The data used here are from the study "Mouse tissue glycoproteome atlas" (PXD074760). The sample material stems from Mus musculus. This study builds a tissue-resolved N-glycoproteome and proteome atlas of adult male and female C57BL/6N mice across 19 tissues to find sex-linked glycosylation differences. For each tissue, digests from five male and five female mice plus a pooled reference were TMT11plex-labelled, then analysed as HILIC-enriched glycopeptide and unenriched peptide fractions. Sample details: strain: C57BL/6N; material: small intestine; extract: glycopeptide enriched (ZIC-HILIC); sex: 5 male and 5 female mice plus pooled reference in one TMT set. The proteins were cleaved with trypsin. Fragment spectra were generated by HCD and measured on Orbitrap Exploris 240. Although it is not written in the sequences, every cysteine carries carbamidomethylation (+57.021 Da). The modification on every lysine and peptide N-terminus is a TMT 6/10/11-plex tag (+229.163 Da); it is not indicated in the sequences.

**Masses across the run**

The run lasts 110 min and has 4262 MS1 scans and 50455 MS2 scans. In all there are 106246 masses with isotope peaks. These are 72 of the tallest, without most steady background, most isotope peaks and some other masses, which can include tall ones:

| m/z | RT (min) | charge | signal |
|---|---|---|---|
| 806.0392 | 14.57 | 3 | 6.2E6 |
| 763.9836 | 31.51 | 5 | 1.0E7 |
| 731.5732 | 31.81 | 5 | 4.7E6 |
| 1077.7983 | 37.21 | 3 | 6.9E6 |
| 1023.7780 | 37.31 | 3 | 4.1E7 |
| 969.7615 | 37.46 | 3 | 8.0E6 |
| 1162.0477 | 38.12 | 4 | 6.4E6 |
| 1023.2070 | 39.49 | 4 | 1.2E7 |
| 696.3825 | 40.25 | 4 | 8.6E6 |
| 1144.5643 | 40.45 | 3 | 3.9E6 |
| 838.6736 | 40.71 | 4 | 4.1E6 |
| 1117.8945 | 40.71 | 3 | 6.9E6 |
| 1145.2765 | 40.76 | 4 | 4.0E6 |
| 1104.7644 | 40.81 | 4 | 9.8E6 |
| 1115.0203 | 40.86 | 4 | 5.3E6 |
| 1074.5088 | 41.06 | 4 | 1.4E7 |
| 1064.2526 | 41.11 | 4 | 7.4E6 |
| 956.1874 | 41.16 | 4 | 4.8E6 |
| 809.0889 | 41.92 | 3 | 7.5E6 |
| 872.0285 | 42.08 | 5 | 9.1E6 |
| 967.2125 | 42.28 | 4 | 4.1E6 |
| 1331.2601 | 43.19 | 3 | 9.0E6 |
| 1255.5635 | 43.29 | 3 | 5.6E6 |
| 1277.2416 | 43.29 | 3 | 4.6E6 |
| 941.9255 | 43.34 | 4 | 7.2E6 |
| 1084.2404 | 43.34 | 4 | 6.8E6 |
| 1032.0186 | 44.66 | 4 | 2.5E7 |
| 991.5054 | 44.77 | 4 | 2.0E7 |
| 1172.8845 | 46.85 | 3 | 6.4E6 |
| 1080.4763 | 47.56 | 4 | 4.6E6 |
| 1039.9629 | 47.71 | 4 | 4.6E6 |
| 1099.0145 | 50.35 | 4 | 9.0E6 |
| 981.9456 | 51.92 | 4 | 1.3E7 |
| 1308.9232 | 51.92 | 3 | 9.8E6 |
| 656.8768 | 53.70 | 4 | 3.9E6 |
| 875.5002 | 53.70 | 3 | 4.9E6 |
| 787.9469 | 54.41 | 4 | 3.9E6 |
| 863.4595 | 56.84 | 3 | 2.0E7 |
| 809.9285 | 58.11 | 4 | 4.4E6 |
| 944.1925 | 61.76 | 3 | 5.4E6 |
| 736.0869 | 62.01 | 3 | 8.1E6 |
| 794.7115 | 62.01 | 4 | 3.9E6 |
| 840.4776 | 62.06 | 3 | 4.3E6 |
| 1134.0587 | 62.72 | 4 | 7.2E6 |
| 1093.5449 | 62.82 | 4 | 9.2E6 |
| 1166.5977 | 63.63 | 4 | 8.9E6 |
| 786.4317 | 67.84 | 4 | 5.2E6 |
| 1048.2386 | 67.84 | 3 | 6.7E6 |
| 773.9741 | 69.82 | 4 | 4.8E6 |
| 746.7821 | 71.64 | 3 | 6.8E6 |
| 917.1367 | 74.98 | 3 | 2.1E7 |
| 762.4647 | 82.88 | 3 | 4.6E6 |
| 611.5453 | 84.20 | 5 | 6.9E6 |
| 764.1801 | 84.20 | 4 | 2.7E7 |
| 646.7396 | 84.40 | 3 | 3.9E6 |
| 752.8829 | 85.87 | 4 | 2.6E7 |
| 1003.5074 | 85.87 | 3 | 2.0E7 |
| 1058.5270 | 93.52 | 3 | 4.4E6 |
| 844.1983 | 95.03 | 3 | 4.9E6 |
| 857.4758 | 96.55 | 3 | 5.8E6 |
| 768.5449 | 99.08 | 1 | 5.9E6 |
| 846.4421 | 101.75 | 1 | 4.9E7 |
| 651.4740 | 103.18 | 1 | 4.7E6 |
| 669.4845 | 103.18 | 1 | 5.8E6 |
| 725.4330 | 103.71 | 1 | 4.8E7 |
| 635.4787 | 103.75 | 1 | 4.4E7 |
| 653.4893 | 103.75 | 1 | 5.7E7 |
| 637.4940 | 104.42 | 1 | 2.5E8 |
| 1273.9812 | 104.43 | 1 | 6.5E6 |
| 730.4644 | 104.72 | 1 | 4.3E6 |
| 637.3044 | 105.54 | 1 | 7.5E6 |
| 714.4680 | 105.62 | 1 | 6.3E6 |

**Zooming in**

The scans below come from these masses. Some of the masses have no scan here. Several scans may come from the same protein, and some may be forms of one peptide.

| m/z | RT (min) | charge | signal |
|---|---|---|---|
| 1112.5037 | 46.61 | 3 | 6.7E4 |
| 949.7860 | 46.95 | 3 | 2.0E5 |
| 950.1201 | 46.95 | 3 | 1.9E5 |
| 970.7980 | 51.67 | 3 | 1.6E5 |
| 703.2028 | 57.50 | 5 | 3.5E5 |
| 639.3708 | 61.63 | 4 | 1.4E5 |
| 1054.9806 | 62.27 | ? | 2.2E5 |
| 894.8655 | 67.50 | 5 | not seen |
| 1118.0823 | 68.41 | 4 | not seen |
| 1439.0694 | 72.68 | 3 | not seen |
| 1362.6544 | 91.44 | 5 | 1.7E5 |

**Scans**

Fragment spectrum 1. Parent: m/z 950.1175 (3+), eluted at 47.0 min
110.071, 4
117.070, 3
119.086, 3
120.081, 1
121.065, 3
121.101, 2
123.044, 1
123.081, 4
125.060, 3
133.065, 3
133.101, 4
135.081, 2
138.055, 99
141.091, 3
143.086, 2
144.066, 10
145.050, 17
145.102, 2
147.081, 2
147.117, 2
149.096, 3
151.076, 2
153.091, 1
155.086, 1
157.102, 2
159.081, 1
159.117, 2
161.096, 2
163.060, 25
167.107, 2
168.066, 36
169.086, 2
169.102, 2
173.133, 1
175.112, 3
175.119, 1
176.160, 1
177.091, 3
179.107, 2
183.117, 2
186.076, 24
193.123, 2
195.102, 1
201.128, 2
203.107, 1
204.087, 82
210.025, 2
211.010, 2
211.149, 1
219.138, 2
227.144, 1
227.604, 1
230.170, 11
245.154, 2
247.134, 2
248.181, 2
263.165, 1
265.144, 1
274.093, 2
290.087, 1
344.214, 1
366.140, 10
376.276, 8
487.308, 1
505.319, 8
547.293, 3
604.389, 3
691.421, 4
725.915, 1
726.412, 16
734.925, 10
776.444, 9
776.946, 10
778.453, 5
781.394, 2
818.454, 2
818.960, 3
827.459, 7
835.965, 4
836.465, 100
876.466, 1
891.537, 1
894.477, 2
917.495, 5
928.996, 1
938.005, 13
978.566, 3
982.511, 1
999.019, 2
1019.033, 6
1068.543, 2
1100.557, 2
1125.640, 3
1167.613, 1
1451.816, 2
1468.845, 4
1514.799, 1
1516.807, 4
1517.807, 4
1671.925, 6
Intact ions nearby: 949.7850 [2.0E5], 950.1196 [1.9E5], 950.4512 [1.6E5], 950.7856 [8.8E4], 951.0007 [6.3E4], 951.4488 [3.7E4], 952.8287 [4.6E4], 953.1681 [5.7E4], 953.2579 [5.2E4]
Peak assignments: 376.276 is y1, 505.319 is y2, 604.389 is y3, 691.421 is y4, 778.453 is y5, 891.537 is y6, 978.566 is y7, 1125.640 is y8, 344.214 is b1, 487.308 is y2-H2O, 138.055 is HexNAc fragment oxonium, 144.066 is HexNAc fragment oxonium, 168.066 is HexNAc-2H2O oxonium, 186.076 is HexNAc-H2O oxonium, 204.087 is HexNAc oxonium, 366.140 is HexHexNAc oxonium, 734.925 is Y0++, 836.465 is Y1++, 938.005 is Y2++, 1019.033 is Y3++, 1468.845 is Y0, 1671.925 is Y1, 120.081 is immonium F, 230.170 is intact tag
Proposed sequence: N[Glycan:HexNAc2Hex6]FSLSSVEK picked at isotope +1
Chance of being right: 90%
Other candidates: -
Source protein: Ectonucleotide pyrophosphatase/phosphodiesterase family member 3 (Enpp3, Q6DYE8)

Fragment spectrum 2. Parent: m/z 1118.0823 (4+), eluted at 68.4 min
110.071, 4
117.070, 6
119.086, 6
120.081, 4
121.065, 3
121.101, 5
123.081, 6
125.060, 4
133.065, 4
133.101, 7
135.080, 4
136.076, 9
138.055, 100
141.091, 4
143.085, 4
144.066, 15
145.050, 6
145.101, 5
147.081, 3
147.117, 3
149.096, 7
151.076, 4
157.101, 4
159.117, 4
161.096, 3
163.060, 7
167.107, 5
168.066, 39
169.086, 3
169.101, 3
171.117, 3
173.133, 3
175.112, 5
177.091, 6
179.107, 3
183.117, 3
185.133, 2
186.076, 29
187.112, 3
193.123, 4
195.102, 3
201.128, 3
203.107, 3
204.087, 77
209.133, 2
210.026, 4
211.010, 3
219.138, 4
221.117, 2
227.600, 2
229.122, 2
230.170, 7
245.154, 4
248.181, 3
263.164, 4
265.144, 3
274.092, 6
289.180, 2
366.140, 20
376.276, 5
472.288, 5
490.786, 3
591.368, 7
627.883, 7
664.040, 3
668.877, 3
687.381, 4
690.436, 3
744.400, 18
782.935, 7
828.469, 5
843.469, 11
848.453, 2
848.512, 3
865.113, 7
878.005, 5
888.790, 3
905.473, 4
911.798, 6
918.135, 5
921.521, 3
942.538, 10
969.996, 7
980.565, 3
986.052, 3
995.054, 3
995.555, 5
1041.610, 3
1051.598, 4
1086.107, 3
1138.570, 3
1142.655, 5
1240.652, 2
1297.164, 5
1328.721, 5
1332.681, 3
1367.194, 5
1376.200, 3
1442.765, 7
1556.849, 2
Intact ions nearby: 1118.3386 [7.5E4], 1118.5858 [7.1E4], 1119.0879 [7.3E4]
Peak assignments: 472.288 is y4, 687.381 is y7, 744.400 is y8, 843.469 is y9, 942.538 is y10, 1041.610 is y11, 1142.655 is y12, 1328.721 is y14, 1442.765 is y15, 627.883 is b7++, 828.469 is b11++, 878.005 is b12++, 921.521 is b13++, 995.054 is b14++, 1051.598 is b15++, 1297.164 is b19++, 865.113 is b19+++, 1332.681 is b20++, 888.790 is b20+++, 1376.200 is b21++, 986.052 is b14-H2O++, 1367.194 is b21-H2O++, 120.081 is immonium F, 136.076 is immonium Y, 230.170 is intact tag, 995.555 is b14++ isotope
Proposed sequence: RLGKPEDCAGIVSFLCSEDASYINGETVVVGGGTPSRL
Chance of being right: 90%
Other candidates: -
Source protein: Dehydrogenase/reductase SDR family member 4 (Dhrs4, Q99LB2)

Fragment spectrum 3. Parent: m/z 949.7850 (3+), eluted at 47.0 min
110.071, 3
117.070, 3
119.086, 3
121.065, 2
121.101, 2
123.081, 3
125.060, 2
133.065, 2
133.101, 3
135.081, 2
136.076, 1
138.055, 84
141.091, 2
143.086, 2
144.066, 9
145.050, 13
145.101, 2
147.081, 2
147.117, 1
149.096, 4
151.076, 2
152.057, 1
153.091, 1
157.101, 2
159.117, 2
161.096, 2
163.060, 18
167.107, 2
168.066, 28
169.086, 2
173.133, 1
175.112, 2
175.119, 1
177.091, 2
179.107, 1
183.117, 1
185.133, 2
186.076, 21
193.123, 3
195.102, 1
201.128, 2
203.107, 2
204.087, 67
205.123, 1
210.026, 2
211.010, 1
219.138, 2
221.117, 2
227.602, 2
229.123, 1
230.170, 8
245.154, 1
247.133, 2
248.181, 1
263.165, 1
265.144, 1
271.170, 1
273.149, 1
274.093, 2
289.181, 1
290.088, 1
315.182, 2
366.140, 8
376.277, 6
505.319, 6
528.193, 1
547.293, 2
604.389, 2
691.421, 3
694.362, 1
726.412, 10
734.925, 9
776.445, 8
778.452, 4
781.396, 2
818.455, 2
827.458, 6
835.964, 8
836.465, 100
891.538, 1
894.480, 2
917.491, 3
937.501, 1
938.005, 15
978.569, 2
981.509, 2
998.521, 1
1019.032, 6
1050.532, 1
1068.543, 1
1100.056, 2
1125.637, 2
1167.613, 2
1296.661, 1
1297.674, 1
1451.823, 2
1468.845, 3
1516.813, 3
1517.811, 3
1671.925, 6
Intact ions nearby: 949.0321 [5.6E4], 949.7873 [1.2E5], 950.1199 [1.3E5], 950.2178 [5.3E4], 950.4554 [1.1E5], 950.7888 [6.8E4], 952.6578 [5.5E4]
Peak assignments: 376.277 is y1, 505.319 is y2, 604.389 is y3, 691.421 is y4, 778.452 is y5, 891.538 is y6, 978.569 is y7, 1125.637 is y8, 138.055 is HexNAc fragment oxonium, 144.066 is HexNAc fragment oxonium, 168.066 is HexNAc-2H2O oxonium, 186.076 is HexNAc-H2O oxonium, 204.087 is HexNAc oxonium, 366.140 is HexHexNAc oxonium, 528.193 is Hex2HexNAc oxonium, 734.925 is Y0++, 836.465 is Y1++, 938.005 is Y2++, 1019.032 is Y3++, 1100.056 is Y4++, 1468.845 is Y0, 1671.925 is Y1, 230.170 is intact tag
Proposed sequence: NFSLSSVEK plus an N-glycan near 1378 Da; its composition is open
Chance of being right: 90%
Other candidates: -
Source protein: Ectonucleotide pyrophosphatase/phosphodiesterase family member 3 (Enpp3, Q6DYE8)

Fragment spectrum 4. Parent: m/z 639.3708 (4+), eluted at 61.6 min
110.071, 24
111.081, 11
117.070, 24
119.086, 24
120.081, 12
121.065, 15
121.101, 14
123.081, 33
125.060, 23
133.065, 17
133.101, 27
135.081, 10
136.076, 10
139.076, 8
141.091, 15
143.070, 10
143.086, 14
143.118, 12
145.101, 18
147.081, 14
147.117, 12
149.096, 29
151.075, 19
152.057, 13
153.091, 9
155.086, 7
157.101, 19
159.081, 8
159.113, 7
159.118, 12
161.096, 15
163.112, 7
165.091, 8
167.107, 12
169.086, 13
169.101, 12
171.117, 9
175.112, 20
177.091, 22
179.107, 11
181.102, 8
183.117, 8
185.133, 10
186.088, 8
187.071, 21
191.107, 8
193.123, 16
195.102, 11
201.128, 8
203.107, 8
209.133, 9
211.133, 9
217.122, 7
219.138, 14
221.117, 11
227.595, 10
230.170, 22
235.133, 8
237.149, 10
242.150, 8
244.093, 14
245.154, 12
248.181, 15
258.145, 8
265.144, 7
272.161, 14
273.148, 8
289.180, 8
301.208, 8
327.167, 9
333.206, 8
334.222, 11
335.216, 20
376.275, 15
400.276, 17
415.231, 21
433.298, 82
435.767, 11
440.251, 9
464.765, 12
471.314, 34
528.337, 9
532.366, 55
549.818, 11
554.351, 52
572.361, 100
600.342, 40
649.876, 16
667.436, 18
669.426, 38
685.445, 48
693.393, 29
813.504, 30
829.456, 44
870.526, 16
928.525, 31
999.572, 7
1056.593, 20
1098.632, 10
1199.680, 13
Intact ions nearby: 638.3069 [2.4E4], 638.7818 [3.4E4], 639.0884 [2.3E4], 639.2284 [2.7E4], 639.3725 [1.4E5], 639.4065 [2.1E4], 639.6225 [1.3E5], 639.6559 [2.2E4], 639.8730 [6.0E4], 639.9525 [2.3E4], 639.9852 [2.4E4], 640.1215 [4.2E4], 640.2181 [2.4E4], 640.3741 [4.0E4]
Peak assignments: 376.275 is y1, 433.298 is y2, 532.366 is y3, 669.426 is y4, 335.216 is y4++, 829.456 is y5, 415.231 is y5++, 928.525 is y6, 464.765 is y6++, 1098.632 is y8, 549.818 is y8++, 1199.680 is y9, 600.342 is y9++, 649.876 is y10++, 693.393 is y11++, 301.208 is b1, 400.276 is b2, 471.314 is b3, 572.361 is b4, 685.445 is b5, 813.504 is b6, 870.526 is b7, 999.572 is b8, 1056.593 is b9, 554.351 is b4-H2O, 667.436 is b5-H2O, 186.088 is QG internal, 187.071 is GE internal, 242.150 is LQ internal, 244.093 is GEG internal, 258.145 is GLS internal, 272.161 is VAT internal, 110.071 is immonium H, 230.170 is intact tag
Proposed sequence: AVATLQGEGLSVTGIVCHVGK
Chance of being right: 99%
Other candidates: -
Source protein: Dehydrogenase/reductase SDR family member 4 (Dhrs4, Q99LB2)

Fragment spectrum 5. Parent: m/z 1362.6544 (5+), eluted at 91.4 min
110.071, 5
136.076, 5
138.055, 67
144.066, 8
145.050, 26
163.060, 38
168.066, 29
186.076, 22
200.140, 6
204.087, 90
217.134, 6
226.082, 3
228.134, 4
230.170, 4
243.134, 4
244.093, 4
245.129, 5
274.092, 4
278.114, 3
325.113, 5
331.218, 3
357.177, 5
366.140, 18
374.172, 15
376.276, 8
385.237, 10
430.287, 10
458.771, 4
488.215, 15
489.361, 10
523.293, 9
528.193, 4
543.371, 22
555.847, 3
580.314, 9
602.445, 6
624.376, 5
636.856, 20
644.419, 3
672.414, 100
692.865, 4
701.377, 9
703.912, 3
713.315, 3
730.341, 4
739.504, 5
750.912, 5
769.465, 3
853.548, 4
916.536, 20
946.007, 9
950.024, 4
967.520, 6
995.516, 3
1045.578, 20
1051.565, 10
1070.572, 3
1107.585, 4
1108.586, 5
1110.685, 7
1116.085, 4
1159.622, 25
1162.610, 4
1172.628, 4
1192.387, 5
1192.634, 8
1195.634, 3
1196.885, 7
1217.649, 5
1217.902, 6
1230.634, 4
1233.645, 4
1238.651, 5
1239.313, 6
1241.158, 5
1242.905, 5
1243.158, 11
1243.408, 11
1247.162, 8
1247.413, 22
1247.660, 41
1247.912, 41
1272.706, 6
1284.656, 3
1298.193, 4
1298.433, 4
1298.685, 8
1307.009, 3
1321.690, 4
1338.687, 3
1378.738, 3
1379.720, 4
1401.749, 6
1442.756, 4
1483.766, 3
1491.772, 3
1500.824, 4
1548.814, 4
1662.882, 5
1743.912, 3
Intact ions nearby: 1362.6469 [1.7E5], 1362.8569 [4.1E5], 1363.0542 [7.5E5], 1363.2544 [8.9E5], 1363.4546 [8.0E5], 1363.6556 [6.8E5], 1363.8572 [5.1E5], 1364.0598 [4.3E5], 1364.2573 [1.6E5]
Peak assignments: no assignments
Proposed sequence: unassigned

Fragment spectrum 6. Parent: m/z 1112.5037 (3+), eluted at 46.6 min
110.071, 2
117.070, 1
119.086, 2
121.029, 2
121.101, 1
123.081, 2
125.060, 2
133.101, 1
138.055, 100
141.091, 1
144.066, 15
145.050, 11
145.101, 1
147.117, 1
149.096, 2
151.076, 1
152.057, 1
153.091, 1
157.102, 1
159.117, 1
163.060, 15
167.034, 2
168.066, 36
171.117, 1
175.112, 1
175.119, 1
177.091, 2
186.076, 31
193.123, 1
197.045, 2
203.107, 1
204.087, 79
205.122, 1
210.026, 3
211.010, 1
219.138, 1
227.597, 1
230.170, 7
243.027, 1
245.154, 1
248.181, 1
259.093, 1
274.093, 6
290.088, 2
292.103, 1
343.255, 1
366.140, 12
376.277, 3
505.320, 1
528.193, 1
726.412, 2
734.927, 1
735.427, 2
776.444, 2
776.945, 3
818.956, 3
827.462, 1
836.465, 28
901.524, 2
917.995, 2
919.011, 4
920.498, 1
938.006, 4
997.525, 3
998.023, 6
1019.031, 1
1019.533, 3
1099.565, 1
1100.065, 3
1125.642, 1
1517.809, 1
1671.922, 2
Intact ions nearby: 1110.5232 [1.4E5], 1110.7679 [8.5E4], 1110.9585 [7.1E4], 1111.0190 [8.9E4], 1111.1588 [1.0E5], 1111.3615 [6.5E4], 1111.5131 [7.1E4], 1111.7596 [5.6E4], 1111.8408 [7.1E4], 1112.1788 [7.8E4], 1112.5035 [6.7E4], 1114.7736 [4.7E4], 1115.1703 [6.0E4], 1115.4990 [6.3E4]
Peak assignments: 376.277 is y1, 505.320 is y2, 1125.642 is y8, 138.055 is HexNAc fragment oxonium, 144.066 is HexNAc fragment oxonium, 168.066 is HexNAc-2H2O oxonium, 186.076 is HexNAc-H2O oxonium, 204.087 is HexNAc oxonium, 366.140 is HexHexNAc oxonium, 528.193 is Hex2HexNAc oxonium, 734.927 is Y0++, 836.465 is Y1++, 938.006 is Y2++, 1019.031 is Y3++, 1100.065 is Y4++, 1671.922 is Y1, 230.170 is intact tag, 735.427 is Y0++ isotope, 1019.533 is Y3++ isotope
Proposed sequence: NFSLSSVEK carrying about 1865 Da of N-glycan of unsettled composition, taking the precursor as the M+2 isotope peak
Chance of being right: 90%
Other candidates: -
Source protein: Ectonucleotide pyrophosphatase/phosphodiesterase family member 3 (Enpp3, Q6DYE8)

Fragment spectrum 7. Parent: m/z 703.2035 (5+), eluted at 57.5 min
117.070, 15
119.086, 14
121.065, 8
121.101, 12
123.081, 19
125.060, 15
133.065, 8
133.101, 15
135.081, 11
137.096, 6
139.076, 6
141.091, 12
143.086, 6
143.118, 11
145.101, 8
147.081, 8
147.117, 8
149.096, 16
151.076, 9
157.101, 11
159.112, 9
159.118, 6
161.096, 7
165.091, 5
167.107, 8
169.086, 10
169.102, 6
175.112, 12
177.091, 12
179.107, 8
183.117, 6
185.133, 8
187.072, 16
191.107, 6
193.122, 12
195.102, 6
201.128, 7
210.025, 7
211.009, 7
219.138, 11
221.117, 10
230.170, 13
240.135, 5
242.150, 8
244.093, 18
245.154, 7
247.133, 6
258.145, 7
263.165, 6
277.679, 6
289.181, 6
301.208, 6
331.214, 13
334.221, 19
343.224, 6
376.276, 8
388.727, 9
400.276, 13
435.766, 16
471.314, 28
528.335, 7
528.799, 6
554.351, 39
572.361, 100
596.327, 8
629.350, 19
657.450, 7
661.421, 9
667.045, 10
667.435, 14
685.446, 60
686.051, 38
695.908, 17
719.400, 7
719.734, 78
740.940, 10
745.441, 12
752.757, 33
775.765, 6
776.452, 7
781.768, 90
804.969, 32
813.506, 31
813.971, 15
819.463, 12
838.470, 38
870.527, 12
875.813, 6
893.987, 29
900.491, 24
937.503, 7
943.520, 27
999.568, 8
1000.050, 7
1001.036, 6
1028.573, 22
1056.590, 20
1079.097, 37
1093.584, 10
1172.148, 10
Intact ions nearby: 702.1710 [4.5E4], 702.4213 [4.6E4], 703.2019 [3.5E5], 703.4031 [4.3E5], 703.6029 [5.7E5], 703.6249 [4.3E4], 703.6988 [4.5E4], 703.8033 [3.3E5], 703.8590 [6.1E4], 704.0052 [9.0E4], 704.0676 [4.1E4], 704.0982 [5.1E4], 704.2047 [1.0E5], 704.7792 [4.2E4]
Against scan 4, this peptide measures about 957.53 Da heavier. Shared peaks include scan 4's b3, b4, b5, b6, b7, b8, b9 and y1. Shifted by that mass, divided by the ion's charge: that scan's y4++ to 813.971 (y10++ here), y5++ to 893.987 (y11++ here), y6++ to 943.520 (y12++ here), y8++ to 1028.573 (y14++ here), y9++ to 1079.097 (y15++ here).
Peak assignments: 376.276 is y1, 661.421 is y3, 331.214 is y3++, 776.452 is y4, 388.727 is y4++, 695.908 is y8++, 745.441 is y9++, 813.971 is y10++, 893.987 is y11++, 596.327 is y11+++, 943.520 is y12++, 629.350 is y12+++, 667.045 is y13+++, 1028.573 is y14++, 686.051 is y14+++, 1079.097 is y15++, 719.734 is y15+++, 752.757 is y16+++, 1172.148 is y17++, 781.768 is y17+++, 819.463 is y18+++, 838.470 is y19+++, 900.491 is y21+++, 301.208 is b1, 400.276 is b2, 471.314 is b3, 572.361 is b4, 685.446 is b5, 813.506 is b6, 870.527 is b7, 999.568 is b8, 1056.590 is b9, 804.969 is y10-H2O++, 554.351 is b4-H2O, 667.435 is b5-H2O, 657.450 is a5, 187.072 is GE internal, 240.135 is GLS-H2O internal, 242.150 is LQ internal, 244.093 is GEG internal, 258.145 is GLS internal, 230.170 is intact tag
Proposed sequence: AVATLQGEGLSVTGIVCHVGKAEDREK
Chance of being right: 99%
Other candidates: -
Source protein: Dehydrogenase/reductase SDR family member 4 (Dhrs4, Q99LB2)

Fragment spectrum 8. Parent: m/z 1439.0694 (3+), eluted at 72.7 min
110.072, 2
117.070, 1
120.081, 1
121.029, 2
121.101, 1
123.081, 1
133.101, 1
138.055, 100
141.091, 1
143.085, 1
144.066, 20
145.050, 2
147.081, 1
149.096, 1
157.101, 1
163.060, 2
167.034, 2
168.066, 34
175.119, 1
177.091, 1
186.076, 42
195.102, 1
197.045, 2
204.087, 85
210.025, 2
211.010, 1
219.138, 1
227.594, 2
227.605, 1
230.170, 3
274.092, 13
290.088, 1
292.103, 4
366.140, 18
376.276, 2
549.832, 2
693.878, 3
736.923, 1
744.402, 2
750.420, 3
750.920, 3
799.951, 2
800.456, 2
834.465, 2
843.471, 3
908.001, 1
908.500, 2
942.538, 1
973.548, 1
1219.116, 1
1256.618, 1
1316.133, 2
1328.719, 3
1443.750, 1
Peak assignments: 744.402 is y8, 843.471 is y9, 942.538 is y10, 1328.719 is y14, 1443.750 is y15, 549.832 is b6++, 693.878 is b9++, 750.420 is b10++, 799.951 is b11++, 973.548 is b14++, 1219.116 is b18++, 834.465 is b12-H2O++, 908.001 is b13-H2O++, 908.500 is b13-NH3++, 120.081 is immonium F, 230.170 is intact tag, 750.920 is b10++ isotope, 800.456 is b11++ isotope
Proposed sequence: LGKPEDCAGIVSFLCSEDASYIN[Deamidated]GETVVVGGGTPSRL picked at isotope +1
Chance of being right: 90%
Other candidates: -
Source protein: Dehydrogenase/reductase SDR family member 4 (Dhrs4, Q99LB2)

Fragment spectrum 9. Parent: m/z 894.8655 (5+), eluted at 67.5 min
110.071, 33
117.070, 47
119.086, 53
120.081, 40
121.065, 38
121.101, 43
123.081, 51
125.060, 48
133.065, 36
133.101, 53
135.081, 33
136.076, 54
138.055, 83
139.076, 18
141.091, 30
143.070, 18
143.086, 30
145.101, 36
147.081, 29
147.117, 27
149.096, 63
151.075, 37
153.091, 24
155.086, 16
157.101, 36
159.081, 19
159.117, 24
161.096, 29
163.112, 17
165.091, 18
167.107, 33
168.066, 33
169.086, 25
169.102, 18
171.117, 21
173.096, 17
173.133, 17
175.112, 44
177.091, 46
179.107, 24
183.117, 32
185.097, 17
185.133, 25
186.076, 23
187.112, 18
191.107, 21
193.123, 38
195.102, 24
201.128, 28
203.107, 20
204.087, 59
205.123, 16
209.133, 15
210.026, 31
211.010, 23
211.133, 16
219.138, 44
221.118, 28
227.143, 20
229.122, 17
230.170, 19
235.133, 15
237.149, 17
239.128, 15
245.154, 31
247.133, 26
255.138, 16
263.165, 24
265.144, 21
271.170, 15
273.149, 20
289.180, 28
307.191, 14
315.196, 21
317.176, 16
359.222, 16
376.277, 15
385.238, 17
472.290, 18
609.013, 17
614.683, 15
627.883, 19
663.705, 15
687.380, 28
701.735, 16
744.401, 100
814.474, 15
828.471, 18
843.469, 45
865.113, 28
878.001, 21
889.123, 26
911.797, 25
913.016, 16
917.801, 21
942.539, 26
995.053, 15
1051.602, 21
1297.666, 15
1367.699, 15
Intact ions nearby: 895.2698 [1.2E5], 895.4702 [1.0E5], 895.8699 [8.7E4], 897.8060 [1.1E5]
Compared with scan 2, this peptide measures about 0.99 Da heavier. Shared peaks include that scan's b14++, b15++, b19+++, y4, y7, y8, y9 and y10.
Peak assignments: 472.290 is y4, 687.380 is y7, 744.401 is y8, 843.469 is y9, 942.539 is y10, 627.883 is b7++, 828.471 is b11++, 878.001 is b12++, 614.683 is b13+++, 995.053 is b14++, 663.705 is b14+++, 1051.602 is b15++, 865.113 is b19+++, 917.801 is b21+++, 913.016 is b13-NH3++, 120.081 is immonium F, 136.076 is immonium Y, 230.170 is intact tag
Proposed sequence: RLGKPEDCAGIVSFLCSEDASYIN[Deamidated]GETVVVGGGTPSRL
Chance of being right: 70%
Other candidates: RLGKPEDCAGIVSFLCSEDASYINGETVVVGGGTPSRL picked at isotope +1 [15%]
Source protein: Dehydrogenase/reductase SDR family member 4 (Dhrs4, Q99LB2)

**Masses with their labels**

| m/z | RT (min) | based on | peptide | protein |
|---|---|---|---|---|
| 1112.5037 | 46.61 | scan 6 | NFSLSSVEK, glycosylated (about 1865 Da of glycan, composition uncertain), taking the precursor as the M+2 isotope peak | Enpp3 |
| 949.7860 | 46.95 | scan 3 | NFSLSSVEK with an N-glycan of about 1378 Da, composition not settled | Enpp3 |
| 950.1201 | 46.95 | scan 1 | N[Glycan:HexNAc2Hex6]FSLSSVEK picked at isotope +1 | Enpp3 |
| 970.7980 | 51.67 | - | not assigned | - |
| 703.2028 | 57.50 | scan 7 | AVATLQGEGLSVTGIVCHVGKAEDREK | Dhrs4 |
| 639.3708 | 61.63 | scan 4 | AVATLQGEGLSVTGIVCHVGK | Dhrs4 |
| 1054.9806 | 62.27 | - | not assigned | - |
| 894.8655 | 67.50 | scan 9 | RLGKPEDCAGIVSFLCSEDASYIN[Deamidated]GETVVVGGGTPSRL (uncertain) | Dhrs4 |
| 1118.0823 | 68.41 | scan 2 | RLGKPEDCAGIVSFLCSEDASYINGETVVVGGGTPSRL | Dhrs4 |
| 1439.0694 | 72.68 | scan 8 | LGKPEDCAGIVSFLCSEDASYIN[Deamidated]GETVVVGGGTPSRL picked at isotope +1 | Dhrs4 |
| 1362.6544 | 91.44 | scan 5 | not assigned | - |

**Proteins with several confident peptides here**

- Scans 2, 4, 7, 8 and 9: 4 peptides of Dehydrogenase/reductase SDR family member 4 (Dhrs4, Q99LB2). These scans cover residues 73-99 and 242-279 of its 279 residues.